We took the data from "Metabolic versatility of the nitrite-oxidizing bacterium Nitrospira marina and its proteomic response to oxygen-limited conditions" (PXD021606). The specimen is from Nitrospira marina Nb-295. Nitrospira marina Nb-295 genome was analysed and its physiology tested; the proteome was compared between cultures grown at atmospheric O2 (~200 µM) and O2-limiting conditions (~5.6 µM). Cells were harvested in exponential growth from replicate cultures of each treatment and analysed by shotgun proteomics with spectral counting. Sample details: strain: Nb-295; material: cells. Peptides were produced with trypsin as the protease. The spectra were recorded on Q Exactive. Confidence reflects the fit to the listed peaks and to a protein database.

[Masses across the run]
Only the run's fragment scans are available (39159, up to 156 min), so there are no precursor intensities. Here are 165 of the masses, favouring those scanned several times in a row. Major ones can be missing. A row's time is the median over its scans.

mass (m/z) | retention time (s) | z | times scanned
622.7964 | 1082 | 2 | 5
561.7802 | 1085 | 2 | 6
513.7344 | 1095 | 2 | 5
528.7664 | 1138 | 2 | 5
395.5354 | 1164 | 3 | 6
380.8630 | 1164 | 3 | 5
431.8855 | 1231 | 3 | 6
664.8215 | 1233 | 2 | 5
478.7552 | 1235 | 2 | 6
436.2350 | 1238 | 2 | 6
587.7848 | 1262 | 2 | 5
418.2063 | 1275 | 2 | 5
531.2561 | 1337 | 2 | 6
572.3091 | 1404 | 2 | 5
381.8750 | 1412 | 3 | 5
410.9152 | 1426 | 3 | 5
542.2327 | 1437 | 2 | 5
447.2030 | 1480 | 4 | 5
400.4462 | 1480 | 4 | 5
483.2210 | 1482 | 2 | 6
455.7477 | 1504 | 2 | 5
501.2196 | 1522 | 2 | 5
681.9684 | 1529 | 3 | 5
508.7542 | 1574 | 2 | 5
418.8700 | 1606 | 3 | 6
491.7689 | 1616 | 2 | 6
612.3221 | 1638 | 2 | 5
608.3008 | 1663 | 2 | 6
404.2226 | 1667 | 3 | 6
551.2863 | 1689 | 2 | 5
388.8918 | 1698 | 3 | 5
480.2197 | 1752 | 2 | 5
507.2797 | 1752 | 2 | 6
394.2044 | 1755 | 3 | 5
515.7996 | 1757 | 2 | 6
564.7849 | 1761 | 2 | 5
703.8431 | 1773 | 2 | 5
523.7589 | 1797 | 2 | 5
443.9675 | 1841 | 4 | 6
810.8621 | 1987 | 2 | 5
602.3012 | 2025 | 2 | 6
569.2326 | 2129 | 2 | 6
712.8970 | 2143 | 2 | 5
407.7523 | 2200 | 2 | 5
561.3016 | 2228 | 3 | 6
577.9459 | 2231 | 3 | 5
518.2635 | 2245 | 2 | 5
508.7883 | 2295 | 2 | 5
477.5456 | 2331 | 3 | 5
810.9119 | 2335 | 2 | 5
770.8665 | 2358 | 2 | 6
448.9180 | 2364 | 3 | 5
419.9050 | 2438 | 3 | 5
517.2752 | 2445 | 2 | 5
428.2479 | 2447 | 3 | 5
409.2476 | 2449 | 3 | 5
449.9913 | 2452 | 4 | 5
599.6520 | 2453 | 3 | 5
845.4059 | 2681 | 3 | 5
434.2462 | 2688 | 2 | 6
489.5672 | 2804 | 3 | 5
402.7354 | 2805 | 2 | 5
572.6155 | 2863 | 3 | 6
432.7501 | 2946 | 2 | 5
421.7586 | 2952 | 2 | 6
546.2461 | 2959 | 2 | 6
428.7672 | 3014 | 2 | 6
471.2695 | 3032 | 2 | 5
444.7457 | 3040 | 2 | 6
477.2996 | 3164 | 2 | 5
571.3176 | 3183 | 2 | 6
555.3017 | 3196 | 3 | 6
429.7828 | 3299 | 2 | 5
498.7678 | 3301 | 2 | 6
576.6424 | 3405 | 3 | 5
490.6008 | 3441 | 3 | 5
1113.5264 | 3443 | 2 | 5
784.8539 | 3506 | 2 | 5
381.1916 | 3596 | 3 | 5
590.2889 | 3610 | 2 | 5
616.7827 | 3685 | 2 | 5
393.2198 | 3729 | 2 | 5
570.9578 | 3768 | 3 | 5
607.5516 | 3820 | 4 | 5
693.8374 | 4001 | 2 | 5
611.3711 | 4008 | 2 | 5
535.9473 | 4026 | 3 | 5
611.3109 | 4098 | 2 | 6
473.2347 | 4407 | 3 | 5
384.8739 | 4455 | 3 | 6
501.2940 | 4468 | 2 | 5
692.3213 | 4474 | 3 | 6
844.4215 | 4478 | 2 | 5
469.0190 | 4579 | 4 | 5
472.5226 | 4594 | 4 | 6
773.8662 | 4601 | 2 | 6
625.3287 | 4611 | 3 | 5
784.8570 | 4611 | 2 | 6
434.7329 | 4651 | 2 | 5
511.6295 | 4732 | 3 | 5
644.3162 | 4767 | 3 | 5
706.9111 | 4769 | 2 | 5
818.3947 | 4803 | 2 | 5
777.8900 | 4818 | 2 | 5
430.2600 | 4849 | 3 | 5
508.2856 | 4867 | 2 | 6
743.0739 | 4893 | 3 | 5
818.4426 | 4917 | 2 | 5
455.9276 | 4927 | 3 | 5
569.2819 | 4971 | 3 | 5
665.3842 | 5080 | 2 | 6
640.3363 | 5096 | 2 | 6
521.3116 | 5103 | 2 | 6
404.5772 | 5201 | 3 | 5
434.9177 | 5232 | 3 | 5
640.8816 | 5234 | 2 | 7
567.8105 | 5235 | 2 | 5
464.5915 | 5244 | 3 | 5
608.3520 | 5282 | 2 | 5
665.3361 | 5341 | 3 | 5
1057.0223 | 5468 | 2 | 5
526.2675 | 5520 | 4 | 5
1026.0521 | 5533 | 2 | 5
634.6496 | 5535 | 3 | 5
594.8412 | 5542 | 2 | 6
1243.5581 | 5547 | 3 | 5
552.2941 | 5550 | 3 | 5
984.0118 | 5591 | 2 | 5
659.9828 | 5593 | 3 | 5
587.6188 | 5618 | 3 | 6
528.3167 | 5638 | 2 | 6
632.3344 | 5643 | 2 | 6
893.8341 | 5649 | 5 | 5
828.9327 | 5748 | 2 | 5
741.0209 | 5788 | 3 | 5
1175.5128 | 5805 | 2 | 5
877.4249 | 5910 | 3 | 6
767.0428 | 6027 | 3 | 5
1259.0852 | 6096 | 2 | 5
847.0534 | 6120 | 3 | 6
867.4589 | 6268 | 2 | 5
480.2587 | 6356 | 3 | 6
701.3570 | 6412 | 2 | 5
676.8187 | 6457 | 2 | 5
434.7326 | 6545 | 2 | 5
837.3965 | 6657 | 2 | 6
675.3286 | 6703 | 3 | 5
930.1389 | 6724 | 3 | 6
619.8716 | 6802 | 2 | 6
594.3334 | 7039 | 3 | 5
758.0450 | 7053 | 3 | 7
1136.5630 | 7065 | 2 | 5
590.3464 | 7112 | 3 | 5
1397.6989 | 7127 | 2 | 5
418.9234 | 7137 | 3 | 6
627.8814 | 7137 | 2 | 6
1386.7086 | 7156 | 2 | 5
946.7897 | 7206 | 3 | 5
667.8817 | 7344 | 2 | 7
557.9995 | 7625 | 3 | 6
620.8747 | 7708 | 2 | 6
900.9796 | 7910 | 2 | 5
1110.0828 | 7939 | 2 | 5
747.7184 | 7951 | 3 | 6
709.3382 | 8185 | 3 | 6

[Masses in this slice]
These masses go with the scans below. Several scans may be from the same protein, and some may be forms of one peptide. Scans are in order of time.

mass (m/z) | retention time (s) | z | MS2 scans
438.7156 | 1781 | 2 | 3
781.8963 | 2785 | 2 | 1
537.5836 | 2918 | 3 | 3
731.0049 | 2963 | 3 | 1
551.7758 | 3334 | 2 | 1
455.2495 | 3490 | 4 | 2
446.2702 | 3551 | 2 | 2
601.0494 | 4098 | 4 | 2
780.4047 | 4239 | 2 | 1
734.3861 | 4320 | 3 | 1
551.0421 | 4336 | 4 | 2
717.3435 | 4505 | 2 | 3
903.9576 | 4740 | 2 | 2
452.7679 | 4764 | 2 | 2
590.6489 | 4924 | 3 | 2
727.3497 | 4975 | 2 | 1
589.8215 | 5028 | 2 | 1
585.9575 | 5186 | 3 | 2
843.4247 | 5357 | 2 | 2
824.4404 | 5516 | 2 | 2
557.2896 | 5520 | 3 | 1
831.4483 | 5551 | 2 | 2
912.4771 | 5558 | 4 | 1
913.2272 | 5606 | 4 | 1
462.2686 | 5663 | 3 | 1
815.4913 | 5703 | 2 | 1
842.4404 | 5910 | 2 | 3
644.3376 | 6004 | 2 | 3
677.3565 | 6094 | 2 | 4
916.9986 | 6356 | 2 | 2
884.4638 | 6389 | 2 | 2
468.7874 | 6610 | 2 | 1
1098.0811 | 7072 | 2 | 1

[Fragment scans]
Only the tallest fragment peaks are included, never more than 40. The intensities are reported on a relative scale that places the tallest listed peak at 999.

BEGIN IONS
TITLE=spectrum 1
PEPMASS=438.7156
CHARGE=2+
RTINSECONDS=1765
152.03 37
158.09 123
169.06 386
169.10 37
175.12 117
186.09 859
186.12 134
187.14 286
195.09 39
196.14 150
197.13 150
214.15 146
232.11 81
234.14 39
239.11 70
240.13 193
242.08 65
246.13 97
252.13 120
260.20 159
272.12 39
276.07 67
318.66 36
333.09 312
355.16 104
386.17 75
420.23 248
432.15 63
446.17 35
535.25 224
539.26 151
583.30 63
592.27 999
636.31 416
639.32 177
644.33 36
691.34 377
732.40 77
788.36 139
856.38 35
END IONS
Peptide: ANVGDC[Carbamidomethyl]IK (50%) or ANVGDC[Carbamidomethyl]LK (50%)
Source protein: Plastocyanin-like domain-containing protein (NITMOv2_4529, A0A0K2GIY6, Nitrospira moscoviensis)
Explained peaks, taking the likeliest candidate: a2 = 158.09; b2-NH3 = 169.06; b2 = 186.09; y2 = 260.20; VGD internal = 272.12; DC[Carbamidomethyl] internal = 276.07; GDC[Carbamidomethyl] internal = 333.09; NVGD internal = 386.17; y3 = 420.23; VGDC[Carbamidomethyl] internal = 432.15; GDC[Carbamidomethyl]I internal = 446.17; y4 = 535.25; y5 = 592.27; y6 = 691.34; y7-NH3 = 788.36

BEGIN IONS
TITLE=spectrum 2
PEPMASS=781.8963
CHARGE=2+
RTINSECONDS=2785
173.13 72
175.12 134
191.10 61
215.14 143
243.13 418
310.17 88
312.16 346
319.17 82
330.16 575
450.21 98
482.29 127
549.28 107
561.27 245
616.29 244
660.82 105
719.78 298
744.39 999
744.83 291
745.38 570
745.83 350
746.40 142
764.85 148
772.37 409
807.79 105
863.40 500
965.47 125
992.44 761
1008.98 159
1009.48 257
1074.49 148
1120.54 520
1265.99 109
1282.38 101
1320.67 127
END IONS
Peptide: unidentified

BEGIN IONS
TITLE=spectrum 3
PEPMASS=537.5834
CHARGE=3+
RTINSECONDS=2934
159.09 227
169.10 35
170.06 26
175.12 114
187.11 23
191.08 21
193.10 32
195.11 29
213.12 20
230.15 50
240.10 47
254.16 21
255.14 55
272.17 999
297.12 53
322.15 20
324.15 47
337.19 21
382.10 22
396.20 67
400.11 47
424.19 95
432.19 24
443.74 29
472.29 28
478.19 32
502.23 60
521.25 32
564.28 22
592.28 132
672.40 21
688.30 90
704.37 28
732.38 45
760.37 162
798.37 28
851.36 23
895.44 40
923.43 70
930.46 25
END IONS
Peptide: ATGH[Carbamidomethyl]PAPAYWDDPR (70%)
Source protein: Sulfatase-modifying factor enzyme-like domain-containing protein (NIDE0192, D8P9R6, Nitrospira defluvii), if the peptide is right
Explained peaks: imm W = 159.09; PA internal = 169.10; y1 = 175.12; y2-H2O = 254.16; y2-NH3 = 255.14; y2 = 272.17; PAPA internal = 337.19; a4 = 396.20; b4 = 424.19; y4 = 502.23; b5 = 521.25; a6 = 564.28; b6 = 592.28; y5 = 688.30; a8 = 732.38; b8 = 760.37; y6 = 851.36; a9 = 895.44; b9 = 923.43

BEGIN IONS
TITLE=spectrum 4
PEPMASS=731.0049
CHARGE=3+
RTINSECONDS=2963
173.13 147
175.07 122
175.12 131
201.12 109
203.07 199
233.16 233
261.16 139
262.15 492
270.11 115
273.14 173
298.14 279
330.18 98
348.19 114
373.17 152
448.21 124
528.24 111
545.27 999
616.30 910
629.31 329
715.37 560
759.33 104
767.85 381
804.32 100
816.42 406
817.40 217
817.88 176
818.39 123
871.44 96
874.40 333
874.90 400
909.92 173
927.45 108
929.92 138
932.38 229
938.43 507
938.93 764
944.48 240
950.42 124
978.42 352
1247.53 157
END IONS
Peptide: DSLGANVGNNPGEQTVAPGESR, carrying a sodium ion in place of a proton (+21.982 Da) at an undetermined site (90%)
Source protein: a variant or close relative of Plastocyanin-like domain-containing protein (NITMOv2_4529, A0A0K2GIY6, Nitrospira moscoviensis)
Explained peaks: SL-CO internal = 173.13; a2 = 175.07; y1 = 175.12; SL internal = 201.12; b2 = 203.07; y2 = 262.15; y5 2+ = 273.14; b3-H2O = 298.14; b4 = 373.17; y4 = 448.21; y5-NH3 = 528.24; y5 = 545.27; y6 = 616.30; y7 = 715.37; y15-NH3 2+ = 759.33; y15 2+ = 767.85; y8 = 816.42; y17 2+ = 874.40; y17 2+ M+1 = 874.90; y18 2+ = 909.92; y9-NH3 = 927.45; y19-NH3 2+ = 929.92; y19 2+ = 938.43; y19 2+ M+1 = 938.93; y9 = 944.48; b13 = 1247.53

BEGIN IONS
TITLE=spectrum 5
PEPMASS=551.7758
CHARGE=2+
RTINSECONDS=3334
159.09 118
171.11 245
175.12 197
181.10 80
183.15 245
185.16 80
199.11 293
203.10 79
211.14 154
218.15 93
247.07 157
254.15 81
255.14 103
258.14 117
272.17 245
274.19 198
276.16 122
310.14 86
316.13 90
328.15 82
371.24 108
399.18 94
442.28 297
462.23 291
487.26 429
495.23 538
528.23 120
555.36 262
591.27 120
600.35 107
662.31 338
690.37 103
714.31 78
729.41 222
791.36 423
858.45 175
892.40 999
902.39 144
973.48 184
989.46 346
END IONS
Peptide: LPTEAEWEK (99%)
Source protein: Sulfatase-modifying factor enzyme-like domain-containing protein (NIDE0192, D8P9R6, Nitrospira defluvii)
Explained peaks: imm W = 159.09; PT-CO internal = 171.11; PT-H2O internal = 181.10; a2 = 183.15; PT internal = 199.11; b2 = 211.14; y2-H2O = 258.14; y2 = 276.16; PTE-H2O internal = 310.14; EW internal = 316.13; PTE internal = 328.15; PTEA internal = 399.18; y3 = 462.23; y8 2+ = 495.23; PTEAE internal = 528.23; y4 = 591.27; y5 = 662.31; PTEAEW internal = 714.31; y6 = 791.36; y7 = 892.40; y8 = 989.46

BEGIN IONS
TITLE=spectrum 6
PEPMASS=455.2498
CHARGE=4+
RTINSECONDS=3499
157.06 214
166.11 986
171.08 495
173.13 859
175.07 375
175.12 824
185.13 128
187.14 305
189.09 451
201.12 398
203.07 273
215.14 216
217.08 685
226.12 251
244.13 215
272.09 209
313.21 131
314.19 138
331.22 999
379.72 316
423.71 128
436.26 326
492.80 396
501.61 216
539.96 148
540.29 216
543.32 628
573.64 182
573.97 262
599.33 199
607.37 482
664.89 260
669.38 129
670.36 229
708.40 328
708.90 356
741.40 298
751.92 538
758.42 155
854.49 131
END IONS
Peptide: unassigned

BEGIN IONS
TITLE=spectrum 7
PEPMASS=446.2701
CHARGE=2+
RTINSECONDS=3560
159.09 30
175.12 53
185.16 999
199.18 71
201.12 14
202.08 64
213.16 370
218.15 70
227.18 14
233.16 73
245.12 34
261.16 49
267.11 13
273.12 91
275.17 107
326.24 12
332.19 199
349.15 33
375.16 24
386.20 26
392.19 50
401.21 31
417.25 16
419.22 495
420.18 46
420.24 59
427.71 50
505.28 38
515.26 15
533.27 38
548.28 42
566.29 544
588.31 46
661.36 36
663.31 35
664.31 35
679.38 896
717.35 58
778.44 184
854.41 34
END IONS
Peptide: IVIFSGGAK (99%)
Source protein: fructose-bisphosphate aldolase (fbaB, A0A0K2GFX6, Nitrospira moscoviensis)
Explained peaks: a2 = 185.16; y2-NH3 = 201.12; SGG internal = 202.08; b2 = 213.16; y2 = 218.15; IF-CO internal = 233.16; IF internal = 261.16; SGGA internal = 273.12; y3 = 275.17; b3 = 326.24; y4 = 332.19; FSGG internal = 349.15; y5-H2O = 401.21; y5 = 419.22; y6-H2O = 548.28; y6 = 566.29; y7-H2O = 661.36; y7 = 679.38; y8 = 778.44

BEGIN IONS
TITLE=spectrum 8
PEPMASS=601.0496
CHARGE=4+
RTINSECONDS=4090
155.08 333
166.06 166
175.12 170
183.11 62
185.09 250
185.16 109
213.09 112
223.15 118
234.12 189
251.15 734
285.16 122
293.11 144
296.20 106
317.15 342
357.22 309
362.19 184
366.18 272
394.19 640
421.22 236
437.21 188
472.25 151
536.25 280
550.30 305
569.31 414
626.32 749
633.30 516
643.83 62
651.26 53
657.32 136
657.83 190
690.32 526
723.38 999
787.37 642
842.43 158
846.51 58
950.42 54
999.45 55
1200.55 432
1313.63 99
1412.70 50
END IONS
Peptide: no peptide assigned

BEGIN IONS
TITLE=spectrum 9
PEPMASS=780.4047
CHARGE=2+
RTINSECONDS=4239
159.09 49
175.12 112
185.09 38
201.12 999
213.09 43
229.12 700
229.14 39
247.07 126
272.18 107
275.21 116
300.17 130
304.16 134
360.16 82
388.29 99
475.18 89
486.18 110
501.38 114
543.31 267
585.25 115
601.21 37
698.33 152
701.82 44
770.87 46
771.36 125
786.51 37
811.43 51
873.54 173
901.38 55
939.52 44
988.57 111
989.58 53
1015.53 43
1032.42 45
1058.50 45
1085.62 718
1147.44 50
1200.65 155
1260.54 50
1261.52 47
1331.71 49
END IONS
Peptide: DLMDPDTGDVILKK (99%)
Source protein: DNA-directed RNA polymerase subunit beta (rpoB, A0A0K2GAJ6, Nitrospira moscoviensis)
Explained peaks: DP-CO internal = 185.09; a2 = 201.12; DP internal = 213.09; b2 = 229.12; MD internal = 247.07; y2 = 275.21; b3 = 360.16; y3 = 388.29; b4 = 475.18; PDTGD internal = 486.18; y4 = 501.38; y10 2+ = 543.31; PDTGDV internal = 585.25; y8 = 873.54; y9 = 988.57; y10 = 1085.62; y11 = 1200.65

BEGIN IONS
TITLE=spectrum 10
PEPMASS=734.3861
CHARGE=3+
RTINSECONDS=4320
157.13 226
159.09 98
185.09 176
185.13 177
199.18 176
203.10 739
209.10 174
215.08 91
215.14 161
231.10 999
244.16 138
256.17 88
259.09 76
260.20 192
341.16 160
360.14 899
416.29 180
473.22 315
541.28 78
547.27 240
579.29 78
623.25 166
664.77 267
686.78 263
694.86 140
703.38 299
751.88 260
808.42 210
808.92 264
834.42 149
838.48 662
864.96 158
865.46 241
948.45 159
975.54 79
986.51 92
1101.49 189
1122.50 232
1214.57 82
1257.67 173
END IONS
Peptide: TEELLLNMGPQHPSTHGVLK (99%)
Source protein: NADH-quinone oxidoreductase subunit D (nuoD, D8P9V6, Nitrospira defluvii)
Explained peaks: PS internal = 185.09; a2 = 203.10; b2 = 231.10; EE internal = 259.09; y2 = 260.20; b3 = 360.14; y4 = 416.29; b4 = 473.22; PSTHGV internal = 579.29; y13 2+ = 694.86; y14 2+ = 751.88; y15 2+ = 808.42; y15 2+ M+1 = 808.92; y8 = 838.48; y16 2+ = 864.96; y16 2+ M+1 = 865.46; y9 = 975.54; y12 = 1257.67

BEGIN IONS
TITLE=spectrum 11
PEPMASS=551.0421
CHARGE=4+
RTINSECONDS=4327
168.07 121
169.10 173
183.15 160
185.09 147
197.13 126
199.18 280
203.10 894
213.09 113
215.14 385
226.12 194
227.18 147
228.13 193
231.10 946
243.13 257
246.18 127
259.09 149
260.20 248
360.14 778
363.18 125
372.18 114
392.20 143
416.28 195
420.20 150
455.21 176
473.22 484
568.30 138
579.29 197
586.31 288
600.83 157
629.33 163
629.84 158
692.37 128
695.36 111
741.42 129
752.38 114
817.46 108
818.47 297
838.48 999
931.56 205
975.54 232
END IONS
The same neutral mass as scan 10, at another charge and at about the same time. The peaks in common include that scan's b2, b3, b4, y2, y4, y8 and y9.
Peptide: TEELLLNMGPQHPSTHGVLK (99%)
Source protein: NADH-quinone oxidoreductase subunit D (nuoD, D8P9V6, Nitrospira defluvii)
Explained peaks: PS internal = 185.09; LL-CO internal = 199.18; a2 = 203.10; b2-H2O = 213.09; EL-CO internal = 215.14; PQ internal = 226.12; LL internal = 227.18; LN internal = 228.13; b2 = 231.10; EL internal = 243.13; EE internal = 259.09; y2 = 260.20; b3 = 360.14; PQH internal = 363.18; EEL internal = 372.18; y4 = 416.28; GPQH internal = 420.20; b4-H2O = 455.21; b4 = 473.22; b5-H2O = 568.30; PSTHGV internal = 579.29; b5 = 586.31; y12 2+ = 629.33; y7 = 741.42; y8 = 838.48; y9 = 975.54

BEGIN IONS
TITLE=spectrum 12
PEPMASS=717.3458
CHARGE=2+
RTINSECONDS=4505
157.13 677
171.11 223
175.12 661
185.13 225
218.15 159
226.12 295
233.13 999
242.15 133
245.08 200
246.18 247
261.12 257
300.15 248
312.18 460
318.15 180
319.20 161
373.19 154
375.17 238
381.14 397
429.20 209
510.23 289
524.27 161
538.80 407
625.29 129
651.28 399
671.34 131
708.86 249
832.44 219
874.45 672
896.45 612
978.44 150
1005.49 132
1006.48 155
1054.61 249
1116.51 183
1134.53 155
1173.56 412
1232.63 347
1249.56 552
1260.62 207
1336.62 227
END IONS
Peptide: none found

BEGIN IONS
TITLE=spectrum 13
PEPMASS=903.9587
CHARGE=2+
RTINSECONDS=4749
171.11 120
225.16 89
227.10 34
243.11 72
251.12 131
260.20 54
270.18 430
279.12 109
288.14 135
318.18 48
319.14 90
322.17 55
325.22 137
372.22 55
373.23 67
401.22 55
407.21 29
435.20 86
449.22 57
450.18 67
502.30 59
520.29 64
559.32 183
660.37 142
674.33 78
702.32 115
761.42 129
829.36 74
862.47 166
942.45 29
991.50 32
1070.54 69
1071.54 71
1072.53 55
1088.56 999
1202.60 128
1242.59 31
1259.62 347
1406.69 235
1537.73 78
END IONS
Peptide: IGVMFGNPETTTGGNALK (90%) or LGVMFGNPETTTGGNALK (10%)
Source protein: Protein RecA (recA, A0A0K2GE94, Nitrospira moscoviensis)
Explained peaks, taking the likeliest candidate: b2 = 171.11; PE internal = 227.10; MF-CO internal = 251.12; y2 = 260.20; b3 = 270.18; MF internal = 279.12; GVM internal = 288.14; FGN internal = 319.14; a4 = 373.23; b4 = 401.22; GVMF internal = 435.20; MFGN internal = 450.18; y5 = 502.30; y6 = 559.32; y7 = 660.37; b7-NH3 = 702.32; y8 = 761.42; y9 = 862.47; y10 = 991.50; y11-H2O = 1070.54; y11-H2O M+1 = 1071.54; y11 = 1088.56; y12 = 1202.60; y13-NH3 = 1242.59; y13 = 1259.62; y14 = 1406.69; y15 = 1537.73

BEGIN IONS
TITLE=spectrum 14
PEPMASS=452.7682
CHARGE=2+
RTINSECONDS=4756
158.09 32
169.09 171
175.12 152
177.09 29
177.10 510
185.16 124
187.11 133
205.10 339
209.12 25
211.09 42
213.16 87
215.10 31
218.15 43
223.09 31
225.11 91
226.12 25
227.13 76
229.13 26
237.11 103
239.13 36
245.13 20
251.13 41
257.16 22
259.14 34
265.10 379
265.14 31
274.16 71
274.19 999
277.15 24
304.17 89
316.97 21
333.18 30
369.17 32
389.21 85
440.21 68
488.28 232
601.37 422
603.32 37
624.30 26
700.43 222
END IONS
Peptide: GFVLVDVR (99%)
Source protein: Rhodanese-like sulfurtransferase (NITMOv2_0151, A0A0K2G6J1, Nitrospira moscoviensis)
Explained peaks: y1-NH3 = 158.09; y1 = 175.12; a2 = 177.10; VL-CO internal = 185.16; VD-CO internal = 187.11; b2 = 205.10; VL internal = 213.16; VD internal = 215.10; y2-NH3 = 257.16; y2 = 274.19; b3 = 304.17; y3 = 389.21; y4 = 488.28; y5 = 601.37; y6 = 700.43

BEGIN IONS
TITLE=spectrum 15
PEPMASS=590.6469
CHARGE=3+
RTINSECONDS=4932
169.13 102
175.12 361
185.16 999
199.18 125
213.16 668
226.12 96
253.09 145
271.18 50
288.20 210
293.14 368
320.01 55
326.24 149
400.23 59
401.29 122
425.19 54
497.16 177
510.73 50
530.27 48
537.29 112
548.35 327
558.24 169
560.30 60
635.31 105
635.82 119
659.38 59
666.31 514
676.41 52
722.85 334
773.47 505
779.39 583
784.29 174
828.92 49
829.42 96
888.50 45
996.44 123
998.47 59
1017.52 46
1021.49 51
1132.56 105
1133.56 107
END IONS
Peptide: LVILPVDQGFEHGPAR, carrying a sodium ion in place of a proton (+21.982 Da) at an undetermined site (90%)
Source protein: fructose-bisphosphate aldolase (fbaB, A0A0K2GFX6, Nitrospira moscoviensis)
Explained peaks: y1 = 175.12; a2 = 185.16; b2 = 213.16; GPA internal = 226.12; b3 = 326.24; y4 = 400.23; y5 = 537.29; y12 2+ = 666.31; y13 2+ = 722.85; y14 2+ = 779.39; y15 2+ = 828.92; y15 2+ M+1 = 829.42

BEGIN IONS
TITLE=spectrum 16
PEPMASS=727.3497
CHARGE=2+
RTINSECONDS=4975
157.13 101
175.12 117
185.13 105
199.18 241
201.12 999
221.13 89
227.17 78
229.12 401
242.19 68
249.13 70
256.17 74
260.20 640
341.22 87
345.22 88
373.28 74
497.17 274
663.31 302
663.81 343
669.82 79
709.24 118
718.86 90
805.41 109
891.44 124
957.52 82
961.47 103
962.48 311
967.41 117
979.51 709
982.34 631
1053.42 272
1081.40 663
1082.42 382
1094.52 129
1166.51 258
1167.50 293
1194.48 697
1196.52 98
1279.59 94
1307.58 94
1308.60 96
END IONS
Peptide: DLMDPDTGDVILK and a sodium ion in place of a proton (+21.982 Da), position not fixed by the fragments (90%)
Source protein: DNA-directed RNA polymerase subunit beta (rpoB, A0A0K2GAJ6, Nitrospira moscoviensis)
Explained peaks: IL-CO internal = 199.18; a2 = 201.12; IL internal = 227.17; b2 = 229.12; y2-H2O = 242.19; y2 = 260.20; y3 = 373.28; b4 = 497.17; y12 2+ = 669.82; b6 = 709.24; y9 = 957.52; b9 = 982.34; b10 = 1081.40; y10 = 1094.52; b11 = 1194.48; b12 = 1307.58

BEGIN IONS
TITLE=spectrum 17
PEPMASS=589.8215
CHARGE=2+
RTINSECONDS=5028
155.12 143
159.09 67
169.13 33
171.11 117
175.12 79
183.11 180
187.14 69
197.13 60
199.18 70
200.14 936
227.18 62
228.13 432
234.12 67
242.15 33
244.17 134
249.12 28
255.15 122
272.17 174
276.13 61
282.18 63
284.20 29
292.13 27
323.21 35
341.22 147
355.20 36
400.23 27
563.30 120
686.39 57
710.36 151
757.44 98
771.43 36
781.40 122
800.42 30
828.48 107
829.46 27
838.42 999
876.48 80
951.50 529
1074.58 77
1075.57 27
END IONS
Peptide: NLIGAFYQPR (99%)
Source protein: 3-dehydroquinate synthase (aroB, A0A0K2G9M9, Nitrospira moscoviensis)
Explained peaks: IG internal = 171.11; y1 = 175.12; LI-CO internal = 199.18; a2 = 200.14; LI internal = 227.18; b2 = 228.13; IGA internal = 242.15; y2-NH3 = 255.15; y2 = 272.17; GAF internal = 276.13; LIG internal = 284.20; YQ internal = 292.13; b3-H2O = 323.21; b3 = 341.22; y3 = 400.23; y4 = 563.30; y5 = 710.36; y6 = 781.40; y7 = 838.42; y8 = 951.50

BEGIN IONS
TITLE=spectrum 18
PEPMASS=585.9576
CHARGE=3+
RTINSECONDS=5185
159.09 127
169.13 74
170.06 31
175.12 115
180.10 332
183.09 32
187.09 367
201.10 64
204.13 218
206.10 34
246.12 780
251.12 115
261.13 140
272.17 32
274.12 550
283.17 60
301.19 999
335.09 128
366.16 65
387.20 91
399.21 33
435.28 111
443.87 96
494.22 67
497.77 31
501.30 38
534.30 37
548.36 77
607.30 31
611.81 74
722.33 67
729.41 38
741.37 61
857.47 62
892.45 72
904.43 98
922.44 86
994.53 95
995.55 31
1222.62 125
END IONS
Peptide: SWLM[Oxidation]PMHQLDSLPGK (75%)
Explained peaks: imm W = 159.09; y2 = 204.13; a2 = 246.12; LM[Oxidation] internal = 261.13; b2 = 274.12; y3-H2O = 283.17; y3 = 301.19; PMH internal = 366.16; b3 = 387.20; y9 2+ = 497.77; y5 = 501.30; PMHQL internal = 607.30; y11 2+ = 611.81; y7 = 729.41; y8 = 857.47; y9 = 994.53; y11 = 1222.62

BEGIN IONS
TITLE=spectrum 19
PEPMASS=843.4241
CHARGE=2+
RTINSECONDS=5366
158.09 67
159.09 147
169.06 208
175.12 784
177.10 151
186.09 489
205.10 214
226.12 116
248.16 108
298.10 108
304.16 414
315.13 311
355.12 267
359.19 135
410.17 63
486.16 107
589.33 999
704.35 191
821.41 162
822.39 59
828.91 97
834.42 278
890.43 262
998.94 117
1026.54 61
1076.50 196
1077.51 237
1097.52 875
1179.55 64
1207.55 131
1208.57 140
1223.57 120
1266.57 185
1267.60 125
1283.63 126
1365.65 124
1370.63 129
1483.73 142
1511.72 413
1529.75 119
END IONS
Peptide: none found

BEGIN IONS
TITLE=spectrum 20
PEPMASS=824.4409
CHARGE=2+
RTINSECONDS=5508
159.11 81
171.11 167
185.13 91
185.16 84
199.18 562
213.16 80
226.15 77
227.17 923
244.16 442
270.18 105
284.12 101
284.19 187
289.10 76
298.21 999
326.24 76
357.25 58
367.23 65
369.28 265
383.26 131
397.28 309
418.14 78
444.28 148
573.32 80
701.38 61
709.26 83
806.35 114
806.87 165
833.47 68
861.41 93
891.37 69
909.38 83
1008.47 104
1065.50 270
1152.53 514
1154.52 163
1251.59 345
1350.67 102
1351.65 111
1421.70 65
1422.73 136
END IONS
Peptide: LIAVVSGFC[Carbamidomethyl]QESLPK (99%)
Source protein: a variant or close relative of ATP citrate lyase, alpha subunit (aclA, A0A0K2G940, Nitrospira moscoviensis)
Explained peaks: AV internal = 171.11; IA internal = 185.13; a2 = 199.18; y2-H2O = 226.15; b2 = 227.17; y2 = 244.16; AVV internal = 270.18; IAV internal = 284.19; C[Carbamidomethyl]Q internal = 289.10; b3 = 298.21; y3 = 357.25; a4 = 369.28; IAVV internal = 383.26; b4 = 397.28; C[Carbamidomethyl]QE internal = 418.14; y4 = 444.28; y5 = 573.32; y6 = 701.38; y7 = 861.41; y8 = 1008.47; y9 = 1065.50; y10 = 1152.53; y11 = 1251.59; y12 = 1350.67; y13 = 1421.70

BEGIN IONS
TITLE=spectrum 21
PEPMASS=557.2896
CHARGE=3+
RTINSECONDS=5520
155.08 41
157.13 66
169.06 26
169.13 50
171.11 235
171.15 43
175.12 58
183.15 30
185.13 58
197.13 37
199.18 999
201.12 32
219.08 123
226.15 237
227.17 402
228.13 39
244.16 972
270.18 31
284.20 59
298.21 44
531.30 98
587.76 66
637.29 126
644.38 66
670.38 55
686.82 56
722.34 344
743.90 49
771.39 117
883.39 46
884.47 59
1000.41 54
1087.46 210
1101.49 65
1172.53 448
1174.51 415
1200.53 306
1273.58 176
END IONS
Peptide: LIAVVSGFC[Carbamidomethyl]QESLPK plus a sodium ion in place of a proton (+21.982 Da), site not determined (40%)
Source protein: a variant or close relative of ATP citrate lyase, alpha subunit (aclA, A0A0K2G940, Nitrospira moscoviensis), if the peptide is right
Explained peaks: IA-CO internal = 157.13; AV internal = 171.11; IA internal = 185.13; a2 = 199.18; SL internal = 201.12; y2-H2O = 226.15; b2 = 227.17; y2 = 244.16; AVV internal = 270.18; IAV internal = 284.20; b3 = 298.21; y10 2+ = 587.76; y11 2+ = 637.29; y12 2+ = 686.82; y13 2+ = 722.34; y7 = 883.39; y10 = 1174.51; y11 = 1273.58

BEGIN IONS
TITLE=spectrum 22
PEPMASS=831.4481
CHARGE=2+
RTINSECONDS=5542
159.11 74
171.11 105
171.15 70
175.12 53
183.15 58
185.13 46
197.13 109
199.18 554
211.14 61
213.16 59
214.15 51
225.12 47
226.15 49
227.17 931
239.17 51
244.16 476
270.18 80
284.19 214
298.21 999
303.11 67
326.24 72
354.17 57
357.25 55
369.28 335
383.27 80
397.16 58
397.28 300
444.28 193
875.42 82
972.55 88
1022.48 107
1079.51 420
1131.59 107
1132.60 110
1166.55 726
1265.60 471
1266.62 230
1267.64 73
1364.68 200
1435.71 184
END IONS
Relative to scan 20, the neutral mass is about 14.01 Da heavier. The peaks in common include scan 20's b2, b3, b4, y2, y3 and y4. Moved by the same mass: that scan's y7 to 875.42, y8 to 1022.48, y9 to 1079.51, y10 to 1166.55, y12 to 1364.68.
Peptide: LIAVVSGFC[Carbamidomethyl]QE[Methyl]SLPK (90%)
Source protein: a variant or close relative of ATP citrate lyase, alpha subunit (aclA, A0A0K2G940, Nitrospira moscoviensis)
Explained peaks: AV internal = 171.11; LP-CO internal = 183.15; IA internal = 185.13; a2 = 199.18; LP internal = 211.14; y2-H2O = 226.15; b2 = 227.17; y2 = 244.16; AVV internal = 270.18; IAV internal = 284.19; b3 = 298.21; y3 = 357.25; a4 = 369.28; b4 = 397.28; y4 = 444.28; y7 = 875.42; y8 = 1022.48; y9 = 1079.51; y10 = 1166.55; y12 = 1364.68; y13 = 1435.71

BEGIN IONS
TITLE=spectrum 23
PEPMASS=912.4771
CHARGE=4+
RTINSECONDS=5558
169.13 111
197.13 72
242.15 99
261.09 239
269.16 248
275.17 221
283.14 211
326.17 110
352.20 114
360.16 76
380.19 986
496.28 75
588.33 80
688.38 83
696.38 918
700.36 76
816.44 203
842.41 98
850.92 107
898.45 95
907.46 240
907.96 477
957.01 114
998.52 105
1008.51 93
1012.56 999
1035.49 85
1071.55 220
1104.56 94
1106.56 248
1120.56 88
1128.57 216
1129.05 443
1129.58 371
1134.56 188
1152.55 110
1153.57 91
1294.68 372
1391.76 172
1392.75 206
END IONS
Peptide: no confident match

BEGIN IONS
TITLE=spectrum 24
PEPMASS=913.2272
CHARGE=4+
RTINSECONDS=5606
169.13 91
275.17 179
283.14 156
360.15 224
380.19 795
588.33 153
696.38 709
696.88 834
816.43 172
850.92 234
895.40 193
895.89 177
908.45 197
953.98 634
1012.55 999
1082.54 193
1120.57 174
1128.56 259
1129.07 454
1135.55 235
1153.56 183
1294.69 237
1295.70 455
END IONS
Peptide: ELM[Oxidation]VQVHDTVPHTVNVVTAGNPPGQPVEVALEAGK with an M+1 precursor (55%)
Source protein: a variant or close relative of Plastocyanin-like domain-containing protein (NITMOv2_4529, A0A0K2GIY6, Nitrospira moscoviensis), if the peptide is right
Explained peaks: y3 = 275.17; PPGQ internal = 380.19; y6 = 588.33; y14 2+ = 696.38; y14 2+ M+1 = 696.88; y8 = 816.43; b16 2+ = 908.45; y10 = 1012.55; b31 3+ = 1082.54; b21-H2O 2+ = 1120.57; y13 = 1294.69; y13 M+1 = 1295.70

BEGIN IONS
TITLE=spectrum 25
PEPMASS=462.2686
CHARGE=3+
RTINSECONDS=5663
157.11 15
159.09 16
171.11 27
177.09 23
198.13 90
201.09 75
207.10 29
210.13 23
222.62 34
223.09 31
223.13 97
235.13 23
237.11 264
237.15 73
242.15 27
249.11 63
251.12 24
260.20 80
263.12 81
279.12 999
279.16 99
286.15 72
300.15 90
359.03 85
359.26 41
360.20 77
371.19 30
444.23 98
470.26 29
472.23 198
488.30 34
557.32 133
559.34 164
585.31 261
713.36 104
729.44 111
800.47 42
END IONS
Peptide: REWIAGLAEVIK (99%)
Source protein: 3-dehydroquinate synthase (aroB, A0A0K2G9M9, Nitrospira moscoviensis)
Explained peaks: imm W = 159.09; IAG internal = 242.15; y2 = 260.20; b2 = 286.15; AEV internal = 300.15; y3 = 359.26; GLAE internal = 371.19; a3 = 444.23; b3 = 472.23; y4 = 488.30; a4 = 557.32; y5 = 559.34; b4 = 585.31; b6 = 713.36; y7 = 729.44; y8 = 800.47

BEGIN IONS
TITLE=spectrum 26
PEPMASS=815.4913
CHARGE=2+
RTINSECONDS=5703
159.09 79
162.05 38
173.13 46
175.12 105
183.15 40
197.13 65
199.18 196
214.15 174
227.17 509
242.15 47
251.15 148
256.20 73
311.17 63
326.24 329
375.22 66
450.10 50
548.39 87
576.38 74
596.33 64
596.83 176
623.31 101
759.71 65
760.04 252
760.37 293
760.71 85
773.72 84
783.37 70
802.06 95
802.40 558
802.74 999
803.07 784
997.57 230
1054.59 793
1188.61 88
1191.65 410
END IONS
Peptide: LLVLHGPNLNLLGTR (90%)
Source protein: 3-dehydroquinate dehydratase (aroQ, A0ABM8RVF4, Nitrospira defluvii)
Explained peaks: y1 = 175.12; a2 = 199.18; b2 = 227.17; b3 = 326.24; a5 = 548.39; b5 = 576.38; y11 2+ = 596.33; y9 = 997.57; y10 = 1054.59; y11 = 1191.65

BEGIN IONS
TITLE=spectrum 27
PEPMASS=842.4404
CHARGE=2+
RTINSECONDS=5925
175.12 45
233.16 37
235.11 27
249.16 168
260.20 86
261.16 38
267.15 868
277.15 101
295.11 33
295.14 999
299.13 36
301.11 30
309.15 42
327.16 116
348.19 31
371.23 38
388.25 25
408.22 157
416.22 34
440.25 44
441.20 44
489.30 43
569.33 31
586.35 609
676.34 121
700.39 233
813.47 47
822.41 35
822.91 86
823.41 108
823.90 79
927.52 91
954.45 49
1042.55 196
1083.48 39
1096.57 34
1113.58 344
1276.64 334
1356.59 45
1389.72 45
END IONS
Peptide: FFLYADNLNPTQLK (99%)
Source protein: Gamma-glutamylcyclotransferase (NITMOv2_1740, A0A0K2GB37, Nitrospira moscoviensis)
Explained peaks: FL-CO internal = 233.16; YA internal = 235.11; LY-CO internal = 249.16; y2 = 260.20; FL internal = 261.16; a2 = 267.15; LY internal = 277.15; b2 = 295.14; ADN internal = 301.11; PTQ-H2O internal = 309.15; PTQ internal = 327.16; LYA internal = 348.19; y3-NH3 = 371.23; y3 = 388.25; b3 = 408.22; PTQL internal = 440.25; NPTQ internal = 441.20; y4 = 489.30; y5-NH3 = 569.33; y5 = 586.35; y6 = 700.39; y7 = 813.47; y8 = 927.52; y9 = 1042.55; y10-NH3 = 1096.57; y10 = 1113.58; y11 = 1276.64; y12 = 1389.72

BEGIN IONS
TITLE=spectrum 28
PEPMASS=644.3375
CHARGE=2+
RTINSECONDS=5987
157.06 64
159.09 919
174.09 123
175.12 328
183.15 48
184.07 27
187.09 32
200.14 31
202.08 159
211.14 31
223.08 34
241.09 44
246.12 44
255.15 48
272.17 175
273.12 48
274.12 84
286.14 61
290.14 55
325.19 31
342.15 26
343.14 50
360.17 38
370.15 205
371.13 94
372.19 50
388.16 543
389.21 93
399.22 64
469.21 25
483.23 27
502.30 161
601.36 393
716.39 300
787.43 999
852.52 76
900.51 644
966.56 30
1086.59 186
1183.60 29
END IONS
Peptide: no peptide assigned

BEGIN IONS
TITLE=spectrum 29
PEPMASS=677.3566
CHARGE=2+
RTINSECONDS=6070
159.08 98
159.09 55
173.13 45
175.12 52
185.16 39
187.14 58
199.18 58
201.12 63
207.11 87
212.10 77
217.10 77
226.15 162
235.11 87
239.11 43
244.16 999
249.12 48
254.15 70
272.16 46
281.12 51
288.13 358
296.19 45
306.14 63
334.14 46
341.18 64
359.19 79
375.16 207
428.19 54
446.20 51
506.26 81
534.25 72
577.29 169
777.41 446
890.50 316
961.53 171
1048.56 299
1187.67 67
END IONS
Peptide: ASFSAISLAFDPK (99%)
Source protein: a variant or close relative of Plastocyanin-like domain-containing protein (NITMOv2_4529, A0A0K2GIY6, Nitrospira moscoviensis)
Explained peaks: b2 = 159.08; IS-CO internal = 173.13; IS internal = 201.12; SF-CO internal = 207.11; SF-H2O internal = 217.10; y2-H2O = 226.15; SF internal = 235.11; y2 = 244.16; SAI-H2O internal = 254.15; SAI internal = 272.16; b3-H2O = 288.13; b3 = 306.14; AFD internal = 334.14; y3-H2O = 341.18; y3 = 359.19; b4-H2O = 375.16; b5-H2O = 446.20; y4 = 506.26; b6 = 577.29; b8 = 777.41; y8 = 890.50; y9 = 961.53; y10 = 1048.56

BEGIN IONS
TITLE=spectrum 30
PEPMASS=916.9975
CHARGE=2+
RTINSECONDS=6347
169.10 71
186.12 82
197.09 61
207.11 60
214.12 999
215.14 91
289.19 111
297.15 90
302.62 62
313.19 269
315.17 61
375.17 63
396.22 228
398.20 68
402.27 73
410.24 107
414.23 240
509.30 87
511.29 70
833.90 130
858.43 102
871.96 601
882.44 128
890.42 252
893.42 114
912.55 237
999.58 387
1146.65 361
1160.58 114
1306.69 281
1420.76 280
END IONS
Peptide: VNVTLC[Carbamidomethyl]FSPTQALLAAK (99%)
Source protein: Probable transaldolase (tal, A0A0K2G788, Nitrospira moscoviensis)
Explained peaks: a2 = 186.12; b2-NH3 = 197.09; b2 = 214.12; TL internal = 215.14; y3 = 289.19; NVT-H2O internal = 297.15; b3 = 313.19; NVT internal = 315.17; TLC[Carbamidomethyl] internal = 375.17; b4-H2O = 396.22; PTQA internal = 398.20; y4 = 402.27; b4 = 414.23; b5-H2O = 509.30; y9 = 912.55; y10 = 999.58; y11 = 1146.65; y12 = 1306.69

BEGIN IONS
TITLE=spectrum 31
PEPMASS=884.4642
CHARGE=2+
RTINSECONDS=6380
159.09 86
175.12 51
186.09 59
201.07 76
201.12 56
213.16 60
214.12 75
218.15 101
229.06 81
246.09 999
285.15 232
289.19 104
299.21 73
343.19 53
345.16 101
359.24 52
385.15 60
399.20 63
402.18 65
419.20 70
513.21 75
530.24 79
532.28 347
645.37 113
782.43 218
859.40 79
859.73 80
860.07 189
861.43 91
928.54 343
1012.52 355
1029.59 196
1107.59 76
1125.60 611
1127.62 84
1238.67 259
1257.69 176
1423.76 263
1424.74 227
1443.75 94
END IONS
Peptide: MNVGQILETHLGWAAK (99%)
Source protein: DNA-directed RNA polymerase subunit beta (rpoB, A0A0K2GAJ6, Nitrospira moscoviensis)
Explained peaks: imm W = 159.09; GQ internal = 186.09; y2-NH3 = 201.12; NV internal = 214.12; y2 = 218.15; b2-NH3 = 229.06; b2 = 246.09; VGQ internal = 285.15; y3 = 289.19; b3 = 345.16; b4-NH3 = 385.15; NVGQ internal = 399.20; b4 = 402.18; b5-NH3 = 513.21; b5 = 530.24; y5 = 532.28; y6 = 645.37; y7 = 782.43; y9 = 1012.52; y10-H2O = 1107.59; y10 = 1125.60; y11 = 1238.67; y13 = 1423.76

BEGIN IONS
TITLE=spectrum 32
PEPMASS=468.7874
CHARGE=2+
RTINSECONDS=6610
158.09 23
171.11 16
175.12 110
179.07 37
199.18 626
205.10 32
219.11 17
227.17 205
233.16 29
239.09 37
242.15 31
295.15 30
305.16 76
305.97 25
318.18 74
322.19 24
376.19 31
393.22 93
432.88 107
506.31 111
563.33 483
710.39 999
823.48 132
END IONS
Peptide: LLFGLAFR (99%)
Source protein: DUF192 domain-containing protein (NITMOv2_4489, A0A0K2GIS7, Nitrospira moscoviensis)
Explained peaks: y1-NH3 = 158.09; GL internal = 171.11; y1 = 175.12; a2 = 199.18; FG internal = 205.10; AF internal = 219.11; b2 = 227.17; GLA internal = 242.15; y2-NH3 = 305.16; LFG internal = 318.18; y2 = 322.19; y3-NH3 = 376.19; y3 = 393.22; y4 = 506.31; y5 = 563.33; y6 = 710.39; y7 = 823.48

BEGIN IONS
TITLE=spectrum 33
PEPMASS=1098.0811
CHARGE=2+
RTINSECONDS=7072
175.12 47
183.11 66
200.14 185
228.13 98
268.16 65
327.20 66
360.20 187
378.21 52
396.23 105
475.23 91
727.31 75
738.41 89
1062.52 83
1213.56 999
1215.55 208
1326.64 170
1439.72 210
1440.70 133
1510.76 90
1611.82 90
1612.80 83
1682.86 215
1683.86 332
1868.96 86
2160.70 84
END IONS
Peptide: no reliable match

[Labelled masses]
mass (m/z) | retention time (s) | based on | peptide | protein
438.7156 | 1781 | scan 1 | ANVGDC[Carbamidomethyl]IK (I or L uncertain) | Plastocyanin-like domain-containing protein (A0A0K2GIY6)
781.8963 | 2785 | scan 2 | unlabelled | -
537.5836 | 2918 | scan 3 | ATGH[Carbamidomethyl]PAPAYWDDPR (uncertain) | Sulfatase-modifying factor enzyme-like domain-containing protein (D8P9R6), if the peptide is right
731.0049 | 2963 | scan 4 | DSLGANVGNNPGEQTVAPGESR, carrying a sodium ion in place of a proton (+21.982 Da) at an undetermined site | a variant or close relative of Plastocyanin-like domain-containing protein (A0A0K2GIY6)
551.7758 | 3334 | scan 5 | LPTEAEWEK | Sulfatase-modifying factor enzyme-like domain-containing protein (D8P9R6)
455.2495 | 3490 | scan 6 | unlabelled | -
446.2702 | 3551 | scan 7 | IVIFSGGAK | fbaB
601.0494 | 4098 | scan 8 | unlabelled | -
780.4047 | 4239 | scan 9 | DLMDPDTGDVILKK | rpoB
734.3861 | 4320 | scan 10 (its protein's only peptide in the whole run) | TEELLLNMGPQHPSTHGVLK | nuoD (rests on one peptide)
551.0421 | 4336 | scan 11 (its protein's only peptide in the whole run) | TEELLLNMGPQHPSTHGVLK | nuoD (rests on one peptide)
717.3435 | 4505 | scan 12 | unlabelled | -
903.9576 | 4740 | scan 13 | IGVMFGNPETTTGGNALK | recA
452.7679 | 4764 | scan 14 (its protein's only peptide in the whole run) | GFVLVDVR | Rhodanese-like sulfurtransferase (A0A0K2G6J1) (rests on one peptide)
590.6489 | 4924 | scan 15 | LVILPVDQGFEHGPAR + a sodium ion in place of a proton (+21.982 Da) (site open) | fbaB
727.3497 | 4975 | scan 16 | DLMDPDTGDVILK plus a sodium ion in place of a proton (+21.982 Da), site not determined | rpoB
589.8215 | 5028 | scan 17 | NLIGAFYQPR | aroB
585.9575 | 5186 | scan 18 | SWLM[Oxidation]PMHQLDSLPGK (uncertain) | -
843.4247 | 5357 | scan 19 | unlabelled | -
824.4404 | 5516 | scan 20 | LIAVVSGFC[Carbamidomethyl]QESLPK | a variant or close relative of aclA
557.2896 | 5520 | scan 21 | LIAVVSGFC[Carbamidomethyl]QESLPK with a sodium ion in place of a proton (+21.982 Da); the site is not settled (only a guess) | a variant or close relative of aclA, if the peptide is right
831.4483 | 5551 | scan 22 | LIAVVSGFC[Carbamidomethyl]QE[Methyl]SLPK | a variant or close relative of aclA
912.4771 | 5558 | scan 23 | unlabelled | -
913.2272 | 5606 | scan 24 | ELM[Oxidation]VQVHDTVPHTVNVVTAGNPPGQPVEVALEAGK with an M+1 precursor (uncertain) | a variant or close relative of Plastocyanin-like domain-containing protein (A0A0K2GIY6), if the peptide is right
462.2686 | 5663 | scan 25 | REWIAGLAEVIK | aroB
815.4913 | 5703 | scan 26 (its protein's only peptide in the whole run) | LLVLHGPNLNLLGTR | aroQ (rests on one peptide)
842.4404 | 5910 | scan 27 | FFLYADNLNPTQLK | Gamma-glutamylcyclotransferase (A0A0K2GB37)
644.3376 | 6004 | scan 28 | unlabelled | -
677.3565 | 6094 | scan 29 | ASFSAISLAFDPK | a variant or close relative of Plastocyanin-like domain-containing protein (A0A0K2GIY6)
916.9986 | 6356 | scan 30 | VNVTLC[Carbamidomethyl]FSPTQALLAAK | tal
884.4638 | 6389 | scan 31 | MNVGQILETHLGWAAK | rpoB
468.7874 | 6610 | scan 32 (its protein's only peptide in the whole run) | LLFGLAFR | DUF192 domain-containing protein (A0A0K2GIS7) (rests on one peptide)
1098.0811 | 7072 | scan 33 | unlabelled | -

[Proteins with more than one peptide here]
- Scans 1, 4 and 29: 3 peptides of Plastocyanin-like domain-containing protein (NITMOv2_4529, A0A0K2GIY6, Nitrospira moscoviensis) or of its close relatives. Scan 24 may belong here too.
- Scans 7 and 15: 2 peptides of fructose-bisphosphate aldolase (fbaB, A0A0K2GFX6, Nitrospira moscoviensis). These scans cover residues 38-53 and 248-256 of its 307 residues.
- Scans 9, 16 and 31: 3 peptides of DNA-directed RNA polymerase subunit beta (rpoB, A0A0K2GAJ6, Nitrospira moscoviensis). These scans cover residues 995-1008 and 1135-1150 of its 1318 residues.
- Scans 17 and 25: 2 peptides of 3-dehydroquinate synthase (aroB, A0A0K2G9M9, Nitrospira moscoviensis). These scans cover residues 156-165 and 180-191 of its 376 residues.